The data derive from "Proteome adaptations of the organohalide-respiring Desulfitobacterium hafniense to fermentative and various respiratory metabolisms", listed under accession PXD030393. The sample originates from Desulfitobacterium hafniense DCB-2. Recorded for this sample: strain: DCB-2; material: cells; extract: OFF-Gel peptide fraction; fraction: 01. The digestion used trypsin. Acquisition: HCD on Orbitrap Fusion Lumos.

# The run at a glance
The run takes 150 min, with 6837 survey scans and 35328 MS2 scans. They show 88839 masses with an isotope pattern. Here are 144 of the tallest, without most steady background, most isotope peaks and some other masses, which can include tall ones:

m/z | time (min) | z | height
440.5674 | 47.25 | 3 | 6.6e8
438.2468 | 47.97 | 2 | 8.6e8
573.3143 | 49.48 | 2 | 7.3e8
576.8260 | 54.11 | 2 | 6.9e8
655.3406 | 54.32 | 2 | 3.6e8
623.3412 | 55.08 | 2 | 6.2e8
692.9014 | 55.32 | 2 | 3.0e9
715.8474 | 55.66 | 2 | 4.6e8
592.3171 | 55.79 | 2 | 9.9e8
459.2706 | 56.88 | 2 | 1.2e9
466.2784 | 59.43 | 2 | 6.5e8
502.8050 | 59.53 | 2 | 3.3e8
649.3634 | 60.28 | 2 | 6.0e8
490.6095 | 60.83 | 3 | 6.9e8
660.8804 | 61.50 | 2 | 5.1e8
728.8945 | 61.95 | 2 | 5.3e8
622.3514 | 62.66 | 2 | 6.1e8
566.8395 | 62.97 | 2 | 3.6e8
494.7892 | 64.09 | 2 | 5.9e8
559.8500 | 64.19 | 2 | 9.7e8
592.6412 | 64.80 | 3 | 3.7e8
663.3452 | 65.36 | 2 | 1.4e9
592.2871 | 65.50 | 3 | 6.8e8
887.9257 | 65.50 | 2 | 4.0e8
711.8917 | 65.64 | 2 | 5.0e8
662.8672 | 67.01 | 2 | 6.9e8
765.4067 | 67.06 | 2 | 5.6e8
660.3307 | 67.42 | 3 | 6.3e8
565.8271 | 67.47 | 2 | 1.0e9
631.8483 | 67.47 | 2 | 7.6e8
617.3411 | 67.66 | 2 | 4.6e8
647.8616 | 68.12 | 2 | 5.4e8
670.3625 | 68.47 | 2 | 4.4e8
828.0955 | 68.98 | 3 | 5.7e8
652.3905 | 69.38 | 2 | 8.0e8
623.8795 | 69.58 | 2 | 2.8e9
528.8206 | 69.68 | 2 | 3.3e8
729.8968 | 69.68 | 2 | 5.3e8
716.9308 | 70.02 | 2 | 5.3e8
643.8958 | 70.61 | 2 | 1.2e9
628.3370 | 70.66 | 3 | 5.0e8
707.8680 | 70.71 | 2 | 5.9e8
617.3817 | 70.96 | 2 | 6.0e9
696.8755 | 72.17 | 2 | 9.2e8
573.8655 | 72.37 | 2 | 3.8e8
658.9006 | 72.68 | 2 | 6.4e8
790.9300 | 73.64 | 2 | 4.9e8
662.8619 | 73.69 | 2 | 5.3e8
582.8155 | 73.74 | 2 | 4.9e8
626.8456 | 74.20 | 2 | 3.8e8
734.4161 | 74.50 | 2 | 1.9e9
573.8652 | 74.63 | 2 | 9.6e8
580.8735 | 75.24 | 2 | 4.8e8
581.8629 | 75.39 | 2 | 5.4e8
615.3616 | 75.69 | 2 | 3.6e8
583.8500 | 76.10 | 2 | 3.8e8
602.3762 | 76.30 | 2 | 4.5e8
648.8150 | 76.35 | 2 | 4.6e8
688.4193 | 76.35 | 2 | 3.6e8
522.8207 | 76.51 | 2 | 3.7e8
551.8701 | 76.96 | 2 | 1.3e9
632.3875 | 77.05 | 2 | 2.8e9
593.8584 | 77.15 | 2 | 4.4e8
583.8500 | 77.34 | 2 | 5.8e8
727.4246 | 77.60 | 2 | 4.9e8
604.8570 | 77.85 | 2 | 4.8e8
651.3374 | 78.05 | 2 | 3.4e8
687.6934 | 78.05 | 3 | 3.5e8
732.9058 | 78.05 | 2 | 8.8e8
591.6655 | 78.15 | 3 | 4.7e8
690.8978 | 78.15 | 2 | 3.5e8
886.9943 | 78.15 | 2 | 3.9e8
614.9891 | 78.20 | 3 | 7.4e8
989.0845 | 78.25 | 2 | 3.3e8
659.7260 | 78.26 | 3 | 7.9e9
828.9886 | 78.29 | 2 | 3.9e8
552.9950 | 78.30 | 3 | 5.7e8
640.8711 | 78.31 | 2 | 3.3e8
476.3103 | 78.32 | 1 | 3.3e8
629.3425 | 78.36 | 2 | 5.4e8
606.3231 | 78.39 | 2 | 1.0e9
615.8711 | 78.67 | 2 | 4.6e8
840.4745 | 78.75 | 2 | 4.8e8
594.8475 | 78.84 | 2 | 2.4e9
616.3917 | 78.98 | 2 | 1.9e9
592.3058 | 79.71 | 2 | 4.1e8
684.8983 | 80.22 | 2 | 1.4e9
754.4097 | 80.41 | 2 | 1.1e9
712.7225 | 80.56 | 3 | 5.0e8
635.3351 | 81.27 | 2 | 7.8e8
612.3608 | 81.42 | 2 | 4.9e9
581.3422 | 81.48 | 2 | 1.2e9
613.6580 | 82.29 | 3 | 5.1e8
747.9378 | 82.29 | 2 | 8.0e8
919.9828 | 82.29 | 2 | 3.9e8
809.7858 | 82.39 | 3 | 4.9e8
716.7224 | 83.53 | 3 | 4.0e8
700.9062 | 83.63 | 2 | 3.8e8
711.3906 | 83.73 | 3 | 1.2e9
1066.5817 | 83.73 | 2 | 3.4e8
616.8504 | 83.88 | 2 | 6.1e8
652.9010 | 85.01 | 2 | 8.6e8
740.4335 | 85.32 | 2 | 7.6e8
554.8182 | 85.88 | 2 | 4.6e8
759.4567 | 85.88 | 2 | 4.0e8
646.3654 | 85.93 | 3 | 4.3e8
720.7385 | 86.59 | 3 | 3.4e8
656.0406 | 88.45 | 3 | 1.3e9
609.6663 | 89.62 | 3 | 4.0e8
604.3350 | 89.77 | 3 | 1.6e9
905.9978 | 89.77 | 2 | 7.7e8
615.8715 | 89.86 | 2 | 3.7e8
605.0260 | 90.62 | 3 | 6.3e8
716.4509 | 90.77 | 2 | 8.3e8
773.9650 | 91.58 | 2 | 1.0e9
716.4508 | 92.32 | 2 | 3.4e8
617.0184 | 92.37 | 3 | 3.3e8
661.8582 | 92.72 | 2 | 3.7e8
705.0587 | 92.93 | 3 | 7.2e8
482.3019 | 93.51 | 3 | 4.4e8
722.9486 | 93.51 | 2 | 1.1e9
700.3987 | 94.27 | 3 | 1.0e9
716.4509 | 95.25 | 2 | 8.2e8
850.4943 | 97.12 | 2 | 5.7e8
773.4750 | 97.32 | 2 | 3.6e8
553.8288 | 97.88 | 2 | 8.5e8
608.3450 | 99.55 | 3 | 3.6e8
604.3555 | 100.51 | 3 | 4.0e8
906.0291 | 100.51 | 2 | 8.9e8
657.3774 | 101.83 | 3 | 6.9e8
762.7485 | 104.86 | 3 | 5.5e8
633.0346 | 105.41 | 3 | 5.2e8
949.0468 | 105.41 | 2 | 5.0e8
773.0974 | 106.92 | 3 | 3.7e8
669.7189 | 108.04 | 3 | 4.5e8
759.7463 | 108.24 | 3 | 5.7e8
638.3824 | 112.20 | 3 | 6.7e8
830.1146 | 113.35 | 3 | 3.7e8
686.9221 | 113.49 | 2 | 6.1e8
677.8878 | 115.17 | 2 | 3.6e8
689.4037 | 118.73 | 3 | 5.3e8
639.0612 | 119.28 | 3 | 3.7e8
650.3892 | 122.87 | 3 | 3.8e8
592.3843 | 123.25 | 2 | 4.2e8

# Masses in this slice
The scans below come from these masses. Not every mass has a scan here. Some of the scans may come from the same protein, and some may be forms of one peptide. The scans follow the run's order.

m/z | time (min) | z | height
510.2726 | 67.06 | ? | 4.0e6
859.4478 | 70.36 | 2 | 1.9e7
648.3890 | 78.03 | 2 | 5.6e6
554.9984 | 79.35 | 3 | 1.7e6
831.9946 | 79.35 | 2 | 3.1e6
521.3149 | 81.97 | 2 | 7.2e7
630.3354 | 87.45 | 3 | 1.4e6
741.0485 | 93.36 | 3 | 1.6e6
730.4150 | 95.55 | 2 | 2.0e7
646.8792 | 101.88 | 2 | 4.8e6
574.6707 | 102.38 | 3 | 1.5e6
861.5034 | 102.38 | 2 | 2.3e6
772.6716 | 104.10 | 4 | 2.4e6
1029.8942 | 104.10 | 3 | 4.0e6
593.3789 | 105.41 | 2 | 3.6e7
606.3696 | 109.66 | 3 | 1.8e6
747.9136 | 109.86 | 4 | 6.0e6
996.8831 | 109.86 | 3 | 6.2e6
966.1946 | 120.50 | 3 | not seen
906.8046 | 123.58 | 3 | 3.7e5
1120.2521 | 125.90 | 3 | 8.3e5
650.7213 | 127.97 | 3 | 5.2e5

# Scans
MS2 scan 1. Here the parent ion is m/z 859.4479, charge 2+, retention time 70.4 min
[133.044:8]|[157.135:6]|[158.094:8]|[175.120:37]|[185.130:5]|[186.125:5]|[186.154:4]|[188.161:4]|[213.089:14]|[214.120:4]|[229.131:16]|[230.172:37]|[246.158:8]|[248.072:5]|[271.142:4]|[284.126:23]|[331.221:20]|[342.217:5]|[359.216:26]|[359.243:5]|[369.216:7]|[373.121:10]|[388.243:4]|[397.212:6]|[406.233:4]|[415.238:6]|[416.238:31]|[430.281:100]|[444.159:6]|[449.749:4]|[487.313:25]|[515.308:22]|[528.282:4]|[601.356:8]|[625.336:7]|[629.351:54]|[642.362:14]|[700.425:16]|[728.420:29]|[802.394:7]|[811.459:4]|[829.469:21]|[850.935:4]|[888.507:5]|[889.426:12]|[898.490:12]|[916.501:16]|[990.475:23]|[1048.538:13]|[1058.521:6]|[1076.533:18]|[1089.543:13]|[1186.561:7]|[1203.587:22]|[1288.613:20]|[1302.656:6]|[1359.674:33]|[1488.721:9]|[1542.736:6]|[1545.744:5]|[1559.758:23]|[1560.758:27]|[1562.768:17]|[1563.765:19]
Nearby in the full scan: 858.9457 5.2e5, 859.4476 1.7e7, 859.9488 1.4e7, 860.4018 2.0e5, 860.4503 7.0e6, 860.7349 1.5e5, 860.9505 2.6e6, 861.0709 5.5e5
Candidate: [TMT6plex]-EGVNVTSC[Carbamidomethyl]PDAIAR
Match confidence: secure, 99%
Source protein: Ribonucleoside-diphosphate reductase (Dhaf_0267, B8G0R6)
Annotation: 133.044 is imm(C(cam)); 157.135 is internal AI-CO; 158.094 is y1-NH3; 175.120 is y1; 185.130 is internal AI; 186.125 is internal VN-CO; 213.089 is internal PD; 214.120 is internal VN; 229.131 is y2-NH3; 230.172 is tag ion; 246.158 is y2; 248.072 is internal SC[Carbamidomethyl]; 271.142 is internal GVN; 284.126 is internal PDA; 331.221 is a1; 342.217 is y3-NH3; 359.216 is b1; 359.243 is y3; 373.121 is internal C[Carbamidomethyl]PD; 388.243 is a2; 397.212 is internal PDAI; 416.238 is b2; 430.281 is y4; 444.159 is internal C[Carbamidomethyl]PDA; 487.313 is a3; 515.308 is b3; 528.282 is y5-NH3; 601.356 is a4; 625.336 is y6-NH3; 629.351 is b4; 642.362 is y6; 700.425 is a5; 728.420 is b5; 802.394 is y7; 811.459 is b6-H2O; 829.469 is b6; 850.935 is prec-NH3++; 888.507 is a7; 889.426 is y8; 898.490 is b7-H2O; 916.501 is b7; 990.475 is y9; 1048.538 is a8; 1058.521 is b8-H2O; 1076.533 is b8; 1089.543 is y10; 1186.561 is y11-NH3; 1203.587 is y11; 1288.613 is b10; 1302.656 is y12; 1359.674 is y13

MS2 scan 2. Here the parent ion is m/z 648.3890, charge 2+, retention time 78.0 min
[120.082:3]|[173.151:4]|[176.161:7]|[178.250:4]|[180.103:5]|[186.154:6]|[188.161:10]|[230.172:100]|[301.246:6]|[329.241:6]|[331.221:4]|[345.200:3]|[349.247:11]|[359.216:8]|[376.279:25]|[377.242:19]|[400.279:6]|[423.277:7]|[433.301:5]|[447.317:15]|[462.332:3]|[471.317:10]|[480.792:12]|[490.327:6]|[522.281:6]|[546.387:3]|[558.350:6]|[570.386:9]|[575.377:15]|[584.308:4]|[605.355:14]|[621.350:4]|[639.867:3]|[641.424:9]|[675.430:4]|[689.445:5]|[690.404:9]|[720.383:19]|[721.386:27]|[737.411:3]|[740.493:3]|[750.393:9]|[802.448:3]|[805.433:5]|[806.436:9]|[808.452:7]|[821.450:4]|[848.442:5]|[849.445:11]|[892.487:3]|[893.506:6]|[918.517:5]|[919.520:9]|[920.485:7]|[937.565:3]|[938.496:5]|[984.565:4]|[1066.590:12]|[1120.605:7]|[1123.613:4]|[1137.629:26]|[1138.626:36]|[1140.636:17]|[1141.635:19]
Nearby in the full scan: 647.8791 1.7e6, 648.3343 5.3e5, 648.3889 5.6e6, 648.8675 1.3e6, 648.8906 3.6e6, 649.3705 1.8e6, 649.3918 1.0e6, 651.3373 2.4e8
Candidate: [TMT6plex]-EYVELGK[TMT6plex]
Match confidence: probable, 90%
Source protein: Ribonucleoside-diphosphate reductase (Dhaf_0267, B8G0R6)
Annotation: 230.172 is tag ion; 331.221 is a1; 359.216 is b1; 376.279 is y1; 433.301 is y2; 522.281 is b2; 546.387 is y3; 621.350 is b3; 675.430 is y4; 750.393 is b4; 937.565 is y6

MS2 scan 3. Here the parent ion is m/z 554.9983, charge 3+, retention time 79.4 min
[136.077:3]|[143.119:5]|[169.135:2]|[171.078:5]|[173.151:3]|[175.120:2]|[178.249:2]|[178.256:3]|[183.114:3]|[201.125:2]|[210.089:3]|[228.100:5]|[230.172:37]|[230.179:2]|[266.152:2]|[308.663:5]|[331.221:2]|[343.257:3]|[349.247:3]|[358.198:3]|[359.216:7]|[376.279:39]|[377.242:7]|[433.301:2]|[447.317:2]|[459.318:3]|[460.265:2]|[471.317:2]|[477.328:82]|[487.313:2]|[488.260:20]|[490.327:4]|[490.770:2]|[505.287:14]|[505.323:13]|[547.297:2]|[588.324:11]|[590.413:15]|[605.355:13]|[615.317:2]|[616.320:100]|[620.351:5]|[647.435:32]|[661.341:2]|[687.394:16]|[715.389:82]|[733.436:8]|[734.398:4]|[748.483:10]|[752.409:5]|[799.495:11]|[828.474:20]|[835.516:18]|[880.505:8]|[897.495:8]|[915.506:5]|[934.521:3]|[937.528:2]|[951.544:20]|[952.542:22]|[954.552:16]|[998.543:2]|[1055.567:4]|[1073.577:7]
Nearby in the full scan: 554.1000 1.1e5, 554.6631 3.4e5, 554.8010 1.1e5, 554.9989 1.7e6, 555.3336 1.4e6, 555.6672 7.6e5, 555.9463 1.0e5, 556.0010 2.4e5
Candidate: [TMT6plex]-EEQVLSTGITK[TMT6plex]
Match confidence: secure, 99%
Source protein: Ribonucleoside-diphosphate reductase (Dhaf_0267, B8G0R6)
Annotation: 183.114 is internal LS-H2O; 201.125 is internal LS; 230.172 is tag ion; 331.221 is a1; 359.216 is b1; 376.279 is y1; 459.318 is y2-H2O; 460.265 is a2; 477.328 is y2; 488.260 is b2; 588.324 is a3; 590.413 is y3; 616.320 is b3; 647.435 is y4; 687.394 is a4; 715.389 is b4; 748.483 is y5; 828.474 is b5; 835.516 is y6; 897.495 is b6-H2O; 915.506 is b6; 998.543 is b7-H2O; 1055.567 is b8-H2O; 1073.577 is b8

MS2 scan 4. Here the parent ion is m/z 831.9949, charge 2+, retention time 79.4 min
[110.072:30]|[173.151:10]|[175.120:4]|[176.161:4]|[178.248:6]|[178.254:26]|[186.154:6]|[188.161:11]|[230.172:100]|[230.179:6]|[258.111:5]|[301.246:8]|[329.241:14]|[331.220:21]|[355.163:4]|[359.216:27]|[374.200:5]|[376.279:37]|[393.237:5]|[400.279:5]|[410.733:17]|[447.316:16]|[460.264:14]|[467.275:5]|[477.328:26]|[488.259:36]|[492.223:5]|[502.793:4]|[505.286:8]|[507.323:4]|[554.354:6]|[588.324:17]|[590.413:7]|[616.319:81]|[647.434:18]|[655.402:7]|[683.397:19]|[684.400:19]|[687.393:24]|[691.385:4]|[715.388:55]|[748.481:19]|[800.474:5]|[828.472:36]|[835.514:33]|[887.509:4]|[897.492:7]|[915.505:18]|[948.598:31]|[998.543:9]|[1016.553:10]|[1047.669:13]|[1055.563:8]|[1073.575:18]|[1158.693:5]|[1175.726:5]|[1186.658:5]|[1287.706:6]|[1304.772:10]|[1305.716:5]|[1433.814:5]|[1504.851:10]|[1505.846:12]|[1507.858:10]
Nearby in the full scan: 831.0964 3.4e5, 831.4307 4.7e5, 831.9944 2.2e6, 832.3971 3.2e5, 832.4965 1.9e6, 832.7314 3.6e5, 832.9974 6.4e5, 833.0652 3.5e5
The same neutral mass as scan 3, in a different charge state and at about the same time. The peaks in common include that scan's b6, b8, y1, y2, y3, y4, y5 and y6.
Candidate: [TMT6plex]-EEQVLSTGITK[TMT6plex]
Match confidence: secure, 99%
Source protein: Ribonucleoside-diphosphate reductase (Dhaf_0267, B8G0R6)
Annotation: 230.172 is tag ion; 258.111 is internal EQ; 331.220 is a1; 359.216 is b1; 376.279 is y1; 460.264 is a2; 477.328 is y2; 488.259 is b2; 588.324 is a3; 590.413 is y3; 616.319 is b3; 647.434 is y4; 687.393 is a4; 715.388 is b4; 748.481 is y5; 800.474 is a5; 828.472 is b5; 835.514 is y6; 887.509 is a6; 897.492 is b6-H2O; 915.505 is b6; 948.598 is y7; 998.543 is b7-H2O; 1016.553 is b7; 1047.669 is y8; 1055.563 is b8-H2O; 1073.575 is b8; 1158.693 is y9-NH3; 1175.726 is y9; 1186.658 is b9; 1287.706 is b10; 1304.772 is y10

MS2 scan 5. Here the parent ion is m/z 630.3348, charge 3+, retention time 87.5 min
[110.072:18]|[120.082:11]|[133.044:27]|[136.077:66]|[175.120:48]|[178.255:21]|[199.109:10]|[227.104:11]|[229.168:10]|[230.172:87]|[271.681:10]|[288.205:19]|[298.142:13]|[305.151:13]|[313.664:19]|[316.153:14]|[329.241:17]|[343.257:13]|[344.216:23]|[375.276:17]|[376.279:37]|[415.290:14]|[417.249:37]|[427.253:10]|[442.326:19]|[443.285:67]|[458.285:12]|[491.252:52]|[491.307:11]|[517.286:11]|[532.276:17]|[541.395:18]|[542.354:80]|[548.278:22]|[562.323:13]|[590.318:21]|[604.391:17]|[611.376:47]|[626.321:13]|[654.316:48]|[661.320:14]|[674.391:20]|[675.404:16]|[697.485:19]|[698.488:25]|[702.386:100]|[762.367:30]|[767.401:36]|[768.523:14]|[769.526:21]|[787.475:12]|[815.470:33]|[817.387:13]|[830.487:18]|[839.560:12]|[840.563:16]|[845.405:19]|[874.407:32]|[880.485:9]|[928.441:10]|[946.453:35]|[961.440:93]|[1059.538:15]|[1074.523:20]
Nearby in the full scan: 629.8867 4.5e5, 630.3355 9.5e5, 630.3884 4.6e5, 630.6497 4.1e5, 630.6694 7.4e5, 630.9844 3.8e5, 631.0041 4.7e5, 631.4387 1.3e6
Candidate: [TMT6plex]-NVVC[Carbamidomethyl]IISGGNNDIER
Match confidence: secure, 99%
Source protein: L-threonine dehydratase (ilvA, B8FYH6)
Annotation: 133.044 is imm(C(cam)); 175.120 is y1; 230.172 is tag ion; 344.216 is b1; 415.290 is a2; 417.249 is y3; 443.285 is b2; 532.276 is y4; 542.354 is b3; 674.391 is a4; 702.386 is b4; 787.475 is a5; 815.470 is b5; 817.387 is y7; 874.407 is y8; 961.440 is y9; 1074.523 is y10

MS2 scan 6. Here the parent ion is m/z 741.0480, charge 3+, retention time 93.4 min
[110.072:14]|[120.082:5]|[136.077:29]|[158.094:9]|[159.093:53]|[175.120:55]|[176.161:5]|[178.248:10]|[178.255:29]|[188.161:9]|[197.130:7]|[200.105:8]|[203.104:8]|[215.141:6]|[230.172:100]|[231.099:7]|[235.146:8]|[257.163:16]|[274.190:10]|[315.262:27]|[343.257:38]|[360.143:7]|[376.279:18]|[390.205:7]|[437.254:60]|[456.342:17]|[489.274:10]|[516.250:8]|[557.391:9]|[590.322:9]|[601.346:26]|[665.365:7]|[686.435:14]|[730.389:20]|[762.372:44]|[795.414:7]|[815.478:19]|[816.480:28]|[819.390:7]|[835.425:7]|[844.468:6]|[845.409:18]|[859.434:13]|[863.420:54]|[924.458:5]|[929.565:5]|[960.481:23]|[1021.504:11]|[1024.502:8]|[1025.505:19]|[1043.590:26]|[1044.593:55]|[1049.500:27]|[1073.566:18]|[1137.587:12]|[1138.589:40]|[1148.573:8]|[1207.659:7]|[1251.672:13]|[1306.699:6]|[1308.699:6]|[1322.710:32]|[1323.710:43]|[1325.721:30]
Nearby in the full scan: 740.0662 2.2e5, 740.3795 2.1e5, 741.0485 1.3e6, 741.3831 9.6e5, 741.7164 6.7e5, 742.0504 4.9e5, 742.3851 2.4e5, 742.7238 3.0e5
Candidate: [TMT6plex]-C[Carbamidomethyl]VTGDTWVLTEEGAAQVR
Match confidence: secure, 99%
Source protein: Ribonucleoside-diphosphate reductase (Dhaf_0267, B8G0R6)
Annotation: 158.094 is y1-NH3; 159.093 is imm(W); 175.120 is y1; 200.105 is internal GAA; 230.172 is tag ion; 257.163 is y2-NH3; 274.190 is y2; 360.143 is internal TEE; 390.205 is b1; 489.274 is b2; 590.322 is b3; 601.346 is y6; 730.389 is y7; 762.372 is b5; 835.425 is a6; 845.409 is b6-H2O; 859.434 is y8; 863.420 is b6; 960.481 is y9; 1021.504 is a7; 1049.500 is b7; 1073.566 is y10; 1148.573 is b8

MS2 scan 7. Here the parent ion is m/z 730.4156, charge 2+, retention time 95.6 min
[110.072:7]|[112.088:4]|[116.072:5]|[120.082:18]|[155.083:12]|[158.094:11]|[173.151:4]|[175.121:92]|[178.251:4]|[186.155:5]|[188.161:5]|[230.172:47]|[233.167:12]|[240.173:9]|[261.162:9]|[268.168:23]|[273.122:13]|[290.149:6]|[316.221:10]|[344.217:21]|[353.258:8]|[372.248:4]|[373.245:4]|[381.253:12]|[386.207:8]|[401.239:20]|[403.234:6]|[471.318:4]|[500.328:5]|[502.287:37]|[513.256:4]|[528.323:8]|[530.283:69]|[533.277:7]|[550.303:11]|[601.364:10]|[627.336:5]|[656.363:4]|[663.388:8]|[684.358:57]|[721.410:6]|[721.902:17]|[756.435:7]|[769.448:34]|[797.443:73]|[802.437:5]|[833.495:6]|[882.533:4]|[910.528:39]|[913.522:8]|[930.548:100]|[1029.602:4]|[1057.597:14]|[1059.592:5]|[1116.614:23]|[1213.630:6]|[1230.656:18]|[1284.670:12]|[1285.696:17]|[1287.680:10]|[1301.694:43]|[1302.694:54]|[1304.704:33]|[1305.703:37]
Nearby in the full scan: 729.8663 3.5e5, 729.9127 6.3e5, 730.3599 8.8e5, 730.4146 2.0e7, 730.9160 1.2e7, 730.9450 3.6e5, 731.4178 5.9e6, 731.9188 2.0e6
Candidate: [TMT6plex]-NGEPGIIFLDR
Match confidence: secure, 99%
Source protein: Ribonucleoside-diphosphate reductase (Dhaf_0267, B8G0R6)
Annotation: 112.088 is imm(R-NH3); 120.082 is imm(F); 155.083 is internal PG; 158.094 is y1-NH3; 175.121 is y1; 230.172 is tag ion; 233.167 is internal IF-CO; 261.162 is internal IF; 268.168 is internal PGI; 273.122 is y2-NH3; 290.149 is y2; 316.221 is a1; 344.217 is b1; 373.245 is a2; 381.253 is internal PGII; 386.207 is y3-NH3; 401.239 is b2; 403.234 is y3; 502.287 is a3; 513.256 is b3-NH3; 528.323 is internal PGIIF; 530.283 is b3; 533.277 is y4-NH3; 550.303 is y4; 627.336 is b4; 656.363 is a5; 663.388 is y5; 684.358 is b5; 721.410 is prec-H2O++; 721.902 is prec-NH3++; 769.448 is a6; 797.443 is b6; 833.495 is y7; 882.533 is a7; 910.528 is b7; 913.522 is y8-NH3; 930.548 is y8; 1029.602 is a8; 1057.597 is b8; 1059.592 is y9; 1116.614 is y10

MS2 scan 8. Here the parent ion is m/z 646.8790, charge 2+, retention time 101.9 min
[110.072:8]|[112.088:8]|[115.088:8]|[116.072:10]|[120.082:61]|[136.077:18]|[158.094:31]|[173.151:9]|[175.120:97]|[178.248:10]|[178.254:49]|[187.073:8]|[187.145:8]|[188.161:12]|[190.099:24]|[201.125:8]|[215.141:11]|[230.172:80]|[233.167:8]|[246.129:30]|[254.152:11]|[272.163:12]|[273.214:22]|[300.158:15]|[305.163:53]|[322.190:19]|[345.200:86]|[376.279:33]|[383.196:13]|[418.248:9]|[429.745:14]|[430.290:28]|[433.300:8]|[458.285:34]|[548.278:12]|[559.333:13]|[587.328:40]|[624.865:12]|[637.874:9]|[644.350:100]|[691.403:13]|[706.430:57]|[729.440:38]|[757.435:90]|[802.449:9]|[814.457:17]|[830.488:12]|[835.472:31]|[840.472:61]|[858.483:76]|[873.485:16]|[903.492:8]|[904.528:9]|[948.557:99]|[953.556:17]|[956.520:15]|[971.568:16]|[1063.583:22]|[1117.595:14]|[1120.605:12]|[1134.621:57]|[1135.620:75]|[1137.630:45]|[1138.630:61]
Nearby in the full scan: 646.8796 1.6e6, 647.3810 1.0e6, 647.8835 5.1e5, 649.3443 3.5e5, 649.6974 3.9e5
Candidate: [TMT6plex]-DIEGLTIFR
Match confidence: secure, 99%
Source protein: Prevent-host-death family protein (Dhaf_1929, B8FR54)
Annotation: 112.088 is imm(R-NH3); 120.082 is imm(F); 158.094 is y1-NH3; 175.120 is y1; 187.073 is internal EG; 187.145 is internal LT-CO; 215.141 is internal LT; 230.172 is tag ion; 254.152 is internal GLT-H2O; 272.163 is internal GLT; 300.158 is internal IEG; 305.163 is y2-NH3; 322.190 is y2; 345.200 is b1; 418.248 is y3-NH3; 430.290 is a2; 458.285 is b2; 559.333 is a3; 587.328 is b3; 637.874 is prec-H2O++; 644.350 is b4; 706.430 is y6; 729.440 is a5; 757.435 is b5; 830.488 is a6; 835.472 is y7; 840.472 is b6-H2O; 858.483 is b6; 948.557 is y8; 953.556 is b7-H2O; 971.568 is b7

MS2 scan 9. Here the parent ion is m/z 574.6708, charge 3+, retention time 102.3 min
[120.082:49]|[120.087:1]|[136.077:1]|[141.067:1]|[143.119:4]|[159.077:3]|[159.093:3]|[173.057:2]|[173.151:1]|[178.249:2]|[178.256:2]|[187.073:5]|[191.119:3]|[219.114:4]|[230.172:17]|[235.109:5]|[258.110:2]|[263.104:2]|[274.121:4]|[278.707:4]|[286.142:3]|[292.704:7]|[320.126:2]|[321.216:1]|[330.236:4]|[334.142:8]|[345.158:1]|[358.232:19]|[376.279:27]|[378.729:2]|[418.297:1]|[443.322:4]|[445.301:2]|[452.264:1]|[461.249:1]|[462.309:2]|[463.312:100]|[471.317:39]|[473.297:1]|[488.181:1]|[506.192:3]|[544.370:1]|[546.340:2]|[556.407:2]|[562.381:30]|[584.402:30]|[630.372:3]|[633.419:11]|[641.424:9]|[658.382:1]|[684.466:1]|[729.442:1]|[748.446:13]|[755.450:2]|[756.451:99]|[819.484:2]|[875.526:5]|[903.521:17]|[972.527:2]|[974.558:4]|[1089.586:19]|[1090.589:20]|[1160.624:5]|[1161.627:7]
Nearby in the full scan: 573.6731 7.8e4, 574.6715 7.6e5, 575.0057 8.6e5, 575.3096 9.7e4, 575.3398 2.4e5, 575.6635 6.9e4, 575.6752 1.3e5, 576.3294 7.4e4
Candidate: [TMT6plex]-QLIGDFADAVSK[TMT6plex]
Match confidence: secure, 99%
Source protein: Serine/threonine transporter SstT (sstT, Q24XD0)
Annotation: 120.082 is imm(F); 159.077 is internal AD-CO; 173.057 is internal GD; 187.073 is internal AD; 191.119 is internal FA-CO; 219.114 is internal FA; 230.172 is tag ion; 235.109 is internal DF-CO; 258.110 is internal ADA; 263.104 is internal DF; 286.142 is internal IGD; 320.126 is internal GDF; 330.236 is a1; 334.142 is internal DFA; 358.232 is b1; 376.279 is y1; 443.322 is a2; 445.301 is y2-H2O; 463.312 is y2; 471.317 is b2; 544.370 is y3-H2O; 556.407 is a3; 562.381 is y3; 584.402 is b3; 633.419 is y4; 641.424 is b4; 748.446 is y5; 756.451 is b5; 819.484 is y6; 875.526 is a6; 903.521 is b6; 974.558 is b7; 1089.586 is b8; 1090.589 is b8 isotope; 1160.624 is b9; 1161.627 is b9 isotope

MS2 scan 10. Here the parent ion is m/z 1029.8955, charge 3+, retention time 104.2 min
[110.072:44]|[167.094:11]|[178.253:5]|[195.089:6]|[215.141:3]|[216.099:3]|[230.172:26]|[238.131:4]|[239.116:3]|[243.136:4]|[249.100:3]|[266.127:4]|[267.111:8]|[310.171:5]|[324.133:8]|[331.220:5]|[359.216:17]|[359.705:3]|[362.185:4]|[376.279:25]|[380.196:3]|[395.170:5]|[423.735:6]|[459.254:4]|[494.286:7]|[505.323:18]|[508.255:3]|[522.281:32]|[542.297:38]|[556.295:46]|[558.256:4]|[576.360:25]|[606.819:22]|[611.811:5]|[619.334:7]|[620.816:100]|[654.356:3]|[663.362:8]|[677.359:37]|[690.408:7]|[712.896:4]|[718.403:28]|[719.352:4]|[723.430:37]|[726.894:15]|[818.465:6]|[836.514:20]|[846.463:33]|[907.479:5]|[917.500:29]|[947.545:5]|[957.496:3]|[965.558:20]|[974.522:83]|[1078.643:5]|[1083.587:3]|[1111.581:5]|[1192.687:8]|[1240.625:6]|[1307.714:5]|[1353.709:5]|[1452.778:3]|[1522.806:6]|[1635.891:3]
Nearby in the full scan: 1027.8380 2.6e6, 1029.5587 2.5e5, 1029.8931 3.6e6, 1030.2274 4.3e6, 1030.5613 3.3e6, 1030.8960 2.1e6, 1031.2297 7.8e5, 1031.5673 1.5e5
Candidate: [TMT6plex]-EYPVQAGHELVISQDNIEIFAEK[TMT6plex]
Match confidence: secure, 99%
Source protein: Ribonucleoside-diphosphate reductase (Dhaf_0267, B8G0R6)
Annotation: 110.072 is imm(H); 167.094 is internal GH-CO; 195.089 is internal GH; 215.141 is internal EL-CO; 216.099 is internal SQ; 230.172 is tag ion; 239.116 is internal HE-CO; 243.136 is internal EL; 249.100 is internal HE-H2O; 266.127 is internal AGH; 267.111 is internal HE; 324.133 is internal GHE; 331.220 is a1; 359.216 is b1; 362.185 is internal HEL-H2O; 376.279 is y1; 380.196 is internal HEL; 395.170 is internal AGHE; 494.286 is a2; 505.323 is y2; 522.281 is b2; 556.295 is b8++; 576.360 is y3; 611.811 is b9-H2O++; 619.334 is b3; 620.816 is b9++; 654.356 is y9++; 677.359 is b10++; 690.408 is a4; 718.403 is b4; 723.430 is y4; 726.894 is b11++; 818.465 is a5; 836.514 is y5; 846.463 is b5; 917.500 is b6; 947.545 is y6-H2O; 957.496 is b7-NH3; 965.558 is y6; 974.522 is b7; 1078.643 is y7; 1083.587 is a8; 1111.581 is b8; 1192.687 is y8; 1240.625 is b9; 1307.714 is y9; 1353.709 is b10; 1452.778 is b11; 1522.806 is y11; 1635.891 is y12

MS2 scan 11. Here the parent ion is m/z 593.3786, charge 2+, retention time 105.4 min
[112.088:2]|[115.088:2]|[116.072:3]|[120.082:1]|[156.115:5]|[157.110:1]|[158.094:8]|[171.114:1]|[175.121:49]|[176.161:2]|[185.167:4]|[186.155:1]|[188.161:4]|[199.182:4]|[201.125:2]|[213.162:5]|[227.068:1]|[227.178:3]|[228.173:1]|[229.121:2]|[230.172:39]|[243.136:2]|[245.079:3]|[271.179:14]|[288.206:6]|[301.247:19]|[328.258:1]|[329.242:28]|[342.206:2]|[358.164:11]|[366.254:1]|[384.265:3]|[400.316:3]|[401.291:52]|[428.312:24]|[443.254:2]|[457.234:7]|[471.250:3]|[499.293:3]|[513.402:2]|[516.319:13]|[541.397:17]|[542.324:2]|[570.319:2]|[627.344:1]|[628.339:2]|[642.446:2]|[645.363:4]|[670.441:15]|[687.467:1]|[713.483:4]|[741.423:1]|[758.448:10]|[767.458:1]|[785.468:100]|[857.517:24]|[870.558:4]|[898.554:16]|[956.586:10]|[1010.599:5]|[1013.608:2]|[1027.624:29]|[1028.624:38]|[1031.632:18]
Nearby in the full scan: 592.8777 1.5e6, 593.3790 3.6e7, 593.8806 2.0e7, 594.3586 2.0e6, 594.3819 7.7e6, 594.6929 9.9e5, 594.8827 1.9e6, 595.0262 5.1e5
Candidate: [TMT6plex]-VVLEDILR
Match confidence: secure, 99%
Source protein: L-threonine dehydratase (ilvA, B8FYH6)
Annotation: 112.088 is imm(R-NH3); 157.110 is y1-H2O; 158.094 is y1-NH3; 175.121 is y1; 185.167 is internal VL-CO; 199.182 is internal IL-CO; 201.125 is internal DI-CO; 213.162 is internal VL; 227.068 is internal ED-H2O; 227.178 is internal IL; 229.121 is internal DI; 230.172 is tag ion; 243.136 is internal LE; 245.079 is internal ED; 271.179 is y2-NH3; 288.206 is y2; 301.247 is a1; 329.242 is b1; 342.206 is internal VLE; 358.164 is internal LED; 384.265 is y3-NH3; 400.316 is a2; 401.291 is y3; 428.312 is b2; 457.234 is internal VLED; 471.250 is internal LEDI; 499.293 is y4-NH3; 513.402 is a3; 516.319 is y4; 541.397 is b3; 628.339 is y5-NH3; 642.446 is a4; 645.363 is y5; 670.441 is b4; 741.423 is y6-NH3; 758.448 is y6; 767.458 is b5-H2O; 785.468 is b5; 857.517 is y7; 870.558 is a6; 898.554 is b6

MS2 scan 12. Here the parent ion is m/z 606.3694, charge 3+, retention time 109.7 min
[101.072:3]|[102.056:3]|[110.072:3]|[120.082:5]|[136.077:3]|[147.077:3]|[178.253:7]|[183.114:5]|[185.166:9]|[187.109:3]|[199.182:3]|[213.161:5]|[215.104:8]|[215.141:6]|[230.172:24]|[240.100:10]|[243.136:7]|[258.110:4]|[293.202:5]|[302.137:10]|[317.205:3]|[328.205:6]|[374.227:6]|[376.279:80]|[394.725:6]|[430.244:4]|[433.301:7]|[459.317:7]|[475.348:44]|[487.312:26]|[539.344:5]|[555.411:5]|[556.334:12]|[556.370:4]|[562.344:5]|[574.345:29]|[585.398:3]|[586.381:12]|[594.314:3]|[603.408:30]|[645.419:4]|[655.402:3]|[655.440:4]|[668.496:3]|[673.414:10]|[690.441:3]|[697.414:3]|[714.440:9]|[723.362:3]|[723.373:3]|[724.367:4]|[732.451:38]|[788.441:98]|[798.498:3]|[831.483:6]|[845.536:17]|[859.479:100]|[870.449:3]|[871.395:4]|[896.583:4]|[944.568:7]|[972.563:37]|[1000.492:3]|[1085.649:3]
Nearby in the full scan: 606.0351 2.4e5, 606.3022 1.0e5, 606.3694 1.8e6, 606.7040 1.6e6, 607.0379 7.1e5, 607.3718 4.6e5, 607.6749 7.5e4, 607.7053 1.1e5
Candidate: [TMT6plex]-SGISVDAIIEQVK[TMT6plex]
Match confidence: secure, 99%
Source protein: Ribonucleoside-diphosphate reductase (Dhaf_0267, B8G0R6)
Annotation: 101.072 is imm(Q); 102.056 is imm(E); 187.109 is internal SV; 215.104 is internal VD; 215.141 is internal IE-CO; 230.172 is tag ion; 240.100 is internal EQ-H2O; 243.136 is internal IE; 258.110 is internal EQ; 302.137 is internal SVD; 317.205 is b1; 374.227 is b2; 376.279 is y1; 459.317 is a3; 475.348 is y2; 487.312 is b3; 556.334 is b4-H2O; 574.345 is b4; 585.398 is y3-H2O; 586.381 is y3-NH3; 603.408 is y3; 645.419 is a5; 655.402 is b5-H2O; 673.414 is b5; 714.440 is y4-H2O; 732.451 is y4; 788.441 is b6; 831.483 is a7; 845.536 is y5; 859.479 is b7; 944.568 is a8; 972.563 is b8; 1085.649 is b9

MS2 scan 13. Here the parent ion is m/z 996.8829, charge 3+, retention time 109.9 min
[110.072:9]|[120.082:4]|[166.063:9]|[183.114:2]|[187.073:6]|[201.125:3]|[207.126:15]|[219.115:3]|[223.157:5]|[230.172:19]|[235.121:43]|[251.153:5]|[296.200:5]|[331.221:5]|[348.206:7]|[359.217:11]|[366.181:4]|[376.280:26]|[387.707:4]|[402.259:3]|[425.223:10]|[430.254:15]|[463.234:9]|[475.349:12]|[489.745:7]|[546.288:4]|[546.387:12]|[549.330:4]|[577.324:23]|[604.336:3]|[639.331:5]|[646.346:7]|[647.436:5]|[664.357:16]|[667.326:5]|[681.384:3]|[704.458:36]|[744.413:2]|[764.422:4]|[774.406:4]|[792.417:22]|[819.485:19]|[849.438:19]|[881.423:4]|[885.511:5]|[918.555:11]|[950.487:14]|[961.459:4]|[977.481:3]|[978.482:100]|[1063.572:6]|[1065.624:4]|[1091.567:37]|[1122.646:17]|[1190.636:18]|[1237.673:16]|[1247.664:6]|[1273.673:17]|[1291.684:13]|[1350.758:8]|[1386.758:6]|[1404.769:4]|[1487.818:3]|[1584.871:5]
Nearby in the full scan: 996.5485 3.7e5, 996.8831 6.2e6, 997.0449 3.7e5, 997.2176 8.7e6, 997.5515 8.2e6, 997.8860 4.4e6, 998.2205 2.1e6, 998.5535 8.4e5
Candidate: [TMT6plex]-EAFSQGEIVTLPHIDGFVDGTAVK[TMT6plex]
Match confidence: secure, 99%
Source protein: L-threonine dehydratase (ilvA, B8FYH6)
Annotation: 110.072 is imm(H); 120.082 is imm(F); 183.114 is internal VT-H2O; 187.073 is internal GE; 201.125 is internal VT; 207.126 is internal PH-CO; 219.115 is internal AF; 223.157 is internal HI-CO; 230.172 is tag ion; 235.121 is internal PH; 251.153 is internal HI; 331.221 is a1; 348.206 is internal LPH; 359.217 is b1; 366.181 is internal HID; 376.280 is y1; 402.259 is a2; 430.254 is b2; 463.234 is internal PHID; 475.349 is y2; 546.387 is y3; 549.330 is a3; 577.324 is b3; 646.346 is b4-H2O; 647.436 is y4; 664.357 is b4; 667.326 is internal PHIDGF; 704.458 is y5; 744.413 is y12++; 764.422 is a5; 774.406 is b5-H2O; 792.417 is b5; 819.485 is y6; 849.438 is b6; 918.555 is y7; 950.487 is a7; 961.459 is b7-NH3; 978.482 is b7; 1063.572 is a8; 1065.624 is y8; 1091.567 is b8; 1122.646 is y9; 1190.636 is b9; 1237.673 is y10; 1273.673 is b10-H2O; 1291.684 is b10; 1350.758 is y11; 1386.758 is b11-H2O; 1404.769 is b11; 1487.818 is y12; 1584.871 is y13

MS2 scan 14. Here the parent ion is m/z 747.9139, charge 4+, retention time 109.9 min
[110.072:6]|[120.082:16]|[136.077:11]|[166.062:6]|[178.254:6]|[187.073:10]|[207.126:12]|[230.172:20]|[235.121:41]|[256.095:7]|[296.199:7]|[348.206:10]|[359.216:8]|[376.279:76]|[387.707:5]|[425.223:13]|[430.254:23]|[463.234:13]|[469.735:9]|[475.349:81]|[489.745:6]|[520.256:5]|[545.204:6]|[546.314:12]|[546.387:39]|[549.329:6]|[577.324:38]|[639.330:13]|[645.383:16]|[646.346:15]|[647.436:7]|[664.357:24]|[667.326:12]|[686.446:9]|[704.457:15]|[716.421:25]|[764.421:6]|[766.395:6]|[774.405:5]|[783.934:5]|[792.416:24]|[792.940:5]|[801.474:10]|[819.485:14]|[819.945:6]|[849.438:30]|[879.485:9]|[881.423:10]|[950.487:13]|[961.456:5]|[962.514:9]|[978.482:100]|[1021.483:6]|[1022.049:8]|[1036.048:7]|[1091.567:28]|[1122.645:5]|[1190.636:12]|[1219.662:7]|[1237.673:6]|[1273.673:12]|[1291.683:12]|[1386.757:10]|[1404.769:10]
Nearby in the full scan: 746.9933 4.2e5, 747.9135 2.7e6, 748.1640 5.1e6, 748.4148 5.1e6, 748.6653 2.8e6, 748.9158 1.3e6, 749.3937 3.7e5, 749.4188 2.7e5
The same neutral mass as scan 13, in a different charge state and at about the same time. Shared peaks include that scan's y1, y2, y3, y4, y5, y6, y9 and y10.
Candidate: [TMT6plex]-EAFSQGEIVTLPHIDGFVDGTAVK[TMT6plex]
Match confidence: secure, 99%
Source protein: L-threonine dehydratase (ilvA, B8FYH6)
Annotation: 110.072 is imm(H); 120.082 is imm(F); 187.073 is internal GE; 207.126 is internal PH-CO; 230.172 is tag ion; 235.121 is internal PH; 348.206 is internal LPH; 359.216 is b1; 376.279 is y1; 430.254 is b2; 463.234 is internal PHID; 475.349 is y2; 520.256 is internal PHIDG; 546.387 is y3; 549.329 is a3; 577.324 is b3; 646.346 is b4-H2O; 647.436 is y4; 664.357 is b4; 667.326 is internal PHIDGF; 686.446 is y5-H2O; 704.457 is y5; 764.421 is a5; 774.405 is b5-H2O; 783.934 is y13-H2O++; 792.416 is b5; 792.940 is y13++; 801.474 is y6-H2O; 819.485 is y6; 819.945 is b13++; 849.438 is b6; 950.487 is a7; 961.456 is b7-NH3; 962.514 is b16++; 978.482 is b7; 1036.048 is b17++; 1091.567 is b8; 1122.645 is y9; 1190.636 is b9; 1219.662 is y10-H2O; 1237.673 is y10; 1273.673 is b10-H2O; 1291.683 is b10; 1386.757 is b11-H2O; 1404.769 is b11

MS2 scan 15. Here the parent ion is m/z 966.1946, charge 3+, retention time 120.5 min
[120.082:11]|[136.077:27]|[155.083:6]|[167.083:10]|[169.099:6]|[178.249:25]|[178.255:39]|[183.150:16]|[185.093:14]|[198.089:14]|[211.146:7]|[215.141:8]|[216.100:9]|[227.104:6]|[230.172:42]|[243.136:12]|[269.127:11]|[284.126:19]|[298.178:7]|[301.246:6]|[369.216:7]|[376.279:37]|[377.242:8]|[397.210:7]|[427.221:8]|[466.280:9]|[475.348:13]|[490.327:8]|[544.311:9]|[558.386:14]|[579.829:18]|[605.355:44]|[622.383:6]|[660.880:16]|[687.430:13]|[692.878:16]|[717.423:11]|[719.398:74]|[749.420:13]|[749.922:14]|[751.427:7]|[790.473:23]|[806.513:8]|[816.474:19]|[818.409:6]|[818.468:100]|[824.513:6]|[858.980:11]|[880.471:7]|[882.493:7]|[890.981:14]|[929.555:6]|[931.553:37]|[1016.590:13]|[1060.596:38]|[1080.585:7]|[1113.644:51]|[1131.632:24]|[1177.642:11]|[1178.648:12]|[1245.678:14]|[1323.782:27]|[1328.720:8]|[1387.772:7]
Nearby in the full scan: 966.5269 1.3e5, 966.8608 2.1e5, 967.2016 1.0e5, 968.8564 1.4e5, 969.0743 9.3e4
Candidate: [TMT6plex]-FLDNVIEANTYPLPSIEEM[Oxidation]VK[TMT6plex]
Match confidence: secure, 99%
Source protein: Ribonucleoside-diphosphate reductase (Dhaf_0267, B8G0R6)
Annotation: 120.082 is imm(F); 136.077 is imm(Y); 167.083 is internal PS-H2O; 183.150 is internal PL-CO; 185.093 is internal PS; 198.089 is internal NT-H2O; 211.146 is internal PL; 215.141 is internal IE-CO; 216.100 is internal NT; 230.172 is tag ion; 243.136 is internal IE; 298.178 is internal LPS; 376.279 is y1; 377.242 is b1; 427.221 is internal PSIE; 475.348 is y2; 490.327 is b2; 558.386 is y3-CH4SO; 605.355 is b3; 622.383 is y3; 687.430 is y4-CH4SO; 719.398 is b4; 751.427 is y4; 790.473 is a5; 816.474 is y5-CH4SO; 818.468 is b5; 880.471 is y5; 929.555 is y6-CH4SO; 931.553 is b6; 1016.590 is y7-CH4SO; 1060.596 is b7; 1080.585 is y7; 1113.644 is y8-CH4SO; 1131.632 is b8; 1177.642 is y8; 1178.648 is y8 isotope; 1245.678 is b9; 1323.782 is y10-CH4SO; 1328.720 is b10-H2O; 1387.772 is y10

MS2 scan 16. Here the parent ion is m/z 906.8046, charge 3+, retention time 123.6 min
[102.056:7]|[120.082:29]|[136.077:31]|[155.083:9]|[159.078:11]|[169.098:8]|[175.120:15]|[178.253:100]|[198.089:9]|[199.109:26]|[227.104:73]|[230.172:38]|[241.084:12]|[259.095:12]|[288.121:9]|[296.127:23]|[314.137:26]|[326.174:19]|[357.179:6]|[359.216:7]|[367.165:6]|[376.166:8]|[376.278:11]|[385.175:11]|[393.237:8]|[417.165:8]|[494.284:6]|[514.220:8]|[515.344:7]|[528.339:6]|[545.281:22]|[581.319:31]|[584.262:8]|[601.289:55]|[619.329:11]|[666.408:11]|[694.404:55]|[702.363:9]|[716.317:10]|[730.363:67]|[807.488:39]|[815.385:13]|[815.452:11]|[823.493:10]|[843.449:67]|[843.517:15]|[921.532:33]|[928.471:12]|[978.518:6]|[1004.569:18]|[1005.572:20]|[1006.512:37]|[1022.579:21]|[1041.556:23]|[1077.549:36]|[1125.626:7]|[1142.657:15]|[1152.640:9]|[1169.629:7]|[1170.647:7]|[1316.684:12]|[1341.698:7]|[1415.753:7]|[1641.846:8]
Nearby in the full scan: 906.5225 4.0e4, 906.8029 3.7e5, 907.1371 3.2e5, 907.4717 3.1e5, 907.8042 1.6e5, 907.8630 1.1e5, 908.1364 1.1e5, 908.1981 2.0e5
Candidate: [TMT6plex]-EADGQLYAPEVFQLIVDHAW[Dioxidation]R
Match confidence: probable, 90%
Source protein: Ribonucleoside-diphosphate reductase (Dhaf_0267, B8G0R6)
Annotation: 102.056 is imm(E); 120.082 is imm(F); 136.077 is imm(Y); 175.120 is y1; 230.172 is tag ion; 326.174 is internal PEV; 359.216 is b1; 376.166 is y2-NH3; 545.281 is b3; 584.262 is y4-NH3; 601.289 is y4; 702.363 is a5; 716.317 is y5; 730.363 is b5; 815.385 is y6; 815.452 is a6; 843.449 is b6; 928.471 is y7; 978.518 is a7; 1006.512 is b7; 1041.556 is y8; 1077.549 is b8; 1316.684 is y10; 1415.753 is y11; 1641.846 is y13

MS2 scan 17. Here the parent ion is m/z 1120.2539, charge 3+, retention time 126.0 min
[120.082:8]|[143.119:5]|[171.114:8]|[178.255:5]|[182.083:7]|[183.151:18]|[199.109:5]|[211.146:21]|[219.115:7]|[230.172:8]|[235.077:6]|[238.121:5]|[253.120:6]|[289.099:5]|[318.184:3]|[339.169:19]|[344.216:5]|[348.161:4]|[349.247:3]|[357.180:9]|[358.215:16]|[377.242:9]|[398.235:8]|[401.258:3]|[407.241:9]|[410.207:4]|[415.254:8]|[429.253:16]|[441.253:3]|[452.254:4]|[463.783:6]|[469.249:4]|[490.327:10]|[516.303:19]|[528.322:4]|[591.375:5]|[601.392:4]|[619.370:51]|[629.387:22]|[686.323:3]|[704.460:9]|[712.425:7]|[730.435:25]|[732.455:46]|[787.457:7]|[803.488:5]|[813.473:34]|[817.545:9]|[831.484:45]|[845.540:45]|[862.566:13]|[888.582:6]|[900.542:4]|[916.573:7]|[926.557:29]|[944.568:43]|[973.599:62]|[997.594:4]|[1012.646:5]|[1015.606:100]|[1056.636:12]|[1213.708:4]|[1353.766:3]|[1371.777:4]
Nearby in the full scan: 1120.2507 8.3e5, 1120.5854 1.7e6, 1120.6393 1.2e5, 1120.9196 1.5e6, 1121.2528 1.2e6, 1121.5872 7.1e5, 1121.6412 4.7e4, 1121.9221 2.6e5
Candidate: [TMT6plex]-NATLTTIAPTGTISM[Oxidation]IC[Carbamidomethyl]GASSGVEPLFAVAY
Match confidence: favoured, 70%
Other contenders: [TMT6plex]-NATLTTIAPTGTISMIC[Carbamidomethyl]GASSGVEP[Oxidation]LFAVAY - outside chance, 15%
Same sequence; the site is what is uncertain.
Source protein: Ribonucleoside-diphosphate reductase (Dhaf_0267, B8G0R6)
Annotation, taking the likeliest candidate: 120.082 is imm(F); 143.119 is internal AV-CO; 171.114 is internal AV; 182.083 is y1; 183.151 is internal PL-CO; 199.109 is internal PT; 211.146 is internal PL; 219.115 is internal FA; 230.172 is tag ion; 235.077 is internal SM[Oxidation]; 253.120 is y2; 289.099 is internal C[Carbamidomethyl]GA; 318.184 is internal FAV; 344.216 is b1; 348.161 is internal ISM[Oxidation]; 357.180 is internal PTGT; 358.215 is internal PLF; 415.254 is b2; 429.253 is internal PLFA; 516.303 is b3; 528.322 is internal PLFAV; 601.392 is a4; 629.387 is b4; 712.425 is b5-H2O; 730.435 is b5; 803.488 is a6; 813.473 is b6-H2O; 831.484 is b6; 916.573 is a7; 926.557 is b7-H2O; 944.568 is b7; 997.594 is b8-H2O; 1015.606 is b8; 1213.708 is b10; 1353.766 is b12-H2O; 1371.777 is b12

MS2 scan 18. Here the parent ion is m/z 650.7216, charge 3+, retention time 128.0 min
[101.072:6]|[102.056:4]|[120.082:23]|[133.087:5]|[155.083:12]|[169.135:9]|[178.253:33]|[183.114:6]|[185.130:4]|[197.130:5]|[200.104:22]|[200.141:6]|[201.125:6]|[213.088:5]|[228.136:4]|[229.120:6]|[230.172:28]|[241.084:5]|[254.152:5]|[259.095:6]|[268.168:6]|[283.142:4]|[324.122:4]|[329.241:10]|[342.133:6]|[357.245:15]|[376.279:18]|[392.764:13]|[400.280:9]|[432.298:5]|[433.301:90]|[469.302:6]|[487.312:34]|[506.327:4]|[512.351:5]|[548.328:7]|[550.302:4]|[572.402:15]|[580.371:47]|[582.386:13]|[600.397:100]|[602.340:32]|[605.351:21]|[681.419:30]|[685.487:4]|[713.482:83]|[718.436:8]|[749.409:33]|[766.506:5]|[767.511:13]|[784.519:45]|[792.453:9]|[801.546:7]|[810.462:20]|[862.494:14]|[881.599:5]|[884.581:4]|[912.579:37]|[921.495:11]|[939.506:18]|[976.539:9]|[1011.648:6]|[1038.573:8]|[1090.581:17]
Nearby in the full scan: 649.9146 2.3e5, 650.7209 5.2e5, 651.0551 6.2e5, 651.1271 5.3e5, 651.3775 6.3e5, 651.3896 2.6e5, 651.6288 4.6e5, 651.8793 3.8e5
Candidate: [TMT6plex]-VASIIAQVEETFGK[TMT6plex]
Match confidence: secure, 99%
Source protein: Ribonucleoside-diphosphate reductase (Dhaf_0267, B8G0R6)
Annotation: 101.072 is imm(Q); 102.056 is imm(E); 120.082 is imm(F); 183.114 is internal SI-H2O; 185.130 is internal IA; 200.104 is internal AQ; 200.141 is internal QV-CO; 201.125 is internal SI; 228.136 is internal QV; 229.120 is internal VE; 230.172 is tag ion; 241.084 is internal EE-H2O; 259.095 is internal EE; 329.241 is b1; 376.279 is y1; 400.280 is b2; 433.301 is y2; 469.302 is b3-H2O; 487.312 is b3; 572.402 is a4; 580.371 is y3; 582.386 is b4-H2O; 600.397 is b4; 681.419 is y4; 685.487 is a5; 713.482 is b5; 766.506 is b6-H2O; 784.519 is b6; 792.453 is y5-H2O; 810.462 is y5; 884.581 is a7; 912.579 is b7; 921.495 is y6-H2O; 939.506 is y6; 1011.648 is b8; 1038.573 is y7
Likely also present: [TMT6plex]-SLGDFLNNLPGIAGATILGDGK[TMT6plex], 4+, precursor 651.13. Ions: 548.328 is y3; 602.340 is b4; 605.351 is y4; 718.436 is y5; 749.409 is b5; 862.494 is b6; 976.539 is b7; 1090.581 is b8

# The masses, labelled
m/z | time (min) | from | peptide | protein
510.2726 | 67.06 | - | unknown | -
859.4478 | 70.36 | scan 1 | [TMT6plex]-EGVNVTSC[Carbamidomethyl]PDAIAR | Ribonucleoside-diphosphate reductase (B8G0R6)
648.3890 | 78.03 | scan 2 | [TMT6plex]-EYVELGK[TMT6plex] | Ribonucleoside-diphosphate reductase (B8G0R6)
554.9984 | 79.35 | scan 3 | [TMT6plex]-EEQVLSTGITK[TMT6plex] | Ribonucleoside-diphosphate reductase (B8G0R6)
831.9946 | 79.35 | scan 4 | [TMT6plex]-EEQVLSTGITK[TMT6plex] | Ribonucleoside-diphosphate reductase (B8G0R6)
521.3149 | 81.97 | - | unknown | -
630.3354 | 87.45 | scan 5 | [TMT6plex]-NVVC[Carbamidomethyl]IISGGNNDIER | ilvA
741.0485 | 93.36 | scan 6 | [TMT6plex]-C[Carbamidomethyl]VTGDTWVLTEEGAAQVR | Ribonucleoside-diphosphate reductase (B8G0R6)
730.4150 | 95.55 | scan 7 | [TMT6plex]-NGEPGIIFLDR | Ribonucleoside-diphosphate reductase (B8G0R6)
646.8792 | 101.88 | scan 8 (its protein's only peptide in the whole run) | [TMT6plex]-DIEGLTIFR | Prevent-host-death family protein (B8FR54) (rests on one peptide)
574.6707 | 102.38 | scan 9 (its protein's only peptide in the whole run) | [TMT6plex]-QLIGDFADAVSK[TMT6plex] | sstT (rests on one peptide)
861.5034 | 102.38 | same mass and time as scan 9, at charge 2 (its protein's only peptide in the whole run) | [TMT6plex]-QLIGDFADAVSK[TMT6plex] | sstT (rests on one peptide)
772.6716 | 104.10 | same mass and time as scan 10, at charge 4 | [TMT6plex]-EYPVQAGHELVISQDNIEIFAEK[TMT6plex] | Ribonucleoside-diphosphate reductase (B8G0R6)
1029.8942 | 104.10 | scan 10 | [TMT6plex]-EYPVQAGHELVISQDNIEIFAEK[TMT6plex] | Ribonucleoside-diphosphate reductase (B8G0R6)
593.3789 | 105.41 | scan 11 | [TMT6plex]-VVLEDILR | ilvA
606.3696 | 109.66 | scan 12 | [TMT6plex]-SGISVDAIIEQVK[TMT6plex] | Ribonucleoside-diphosphate reductase (B8G0R6)
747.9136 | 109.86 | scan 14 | [TMT6plex]-EAFSQGEIVTLPHIDGFVDGTAVK[TMT6plex] | ilvA
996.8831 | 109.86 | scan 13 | [TMT6plex]-EAFSQGEIVTLPHIDGFVDGTAVK[TMT6plex] | ilvA
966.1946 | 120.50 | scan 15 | [TMT6plex]-FLDNVIEANTYPLPSIEEM[Oxidation]VK[TMT6plex] | Ribonucleoside-diphosphate reductase (B8G0R6)
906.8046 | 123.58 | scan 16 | [TMT6plex]-EADGQLYAPEVFQLIVDHAW[Dioxidation]R | Ribonucleoside-diphosphate reductase (B8G0R6)
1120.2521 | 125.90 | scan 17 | [TMT6plex]-NATLTTIAPTGTISM[Oxidation]IC[Carbamidomethyl]GASSGVEPLFAVAY (site uncertain) | Ribonucleoside-diphosphate reductase (B8G0R6)
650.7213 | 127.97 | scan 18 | [TMT6plex]-VASIIAQVEETFGK[TMT6plex] | Ribonucleoside-diphosphate reductase (B8G0R6)

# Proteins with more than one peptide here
- Scans 1, 2, 3, 4, 6, 7, 10, 12, 15, 16, 17 and 18: 11 peptides of Ribonucleoside-diphosphate reductase (Dhaf_0267, B8G0R6). These scans cover residues 47-60, 234-265, 284-301, 564-586, 696-716, 789-819, 939-949, 1040-1052, 1063-1076 and 1080-1086 of its 1153 residues.
- Scans 5, 11, 13 and 14: 3 peptides of L-threonine dehydratase (ilvA, B8FYH6). These scans cover residues 4-11, 217-240 and 302-316 of its 415 residues.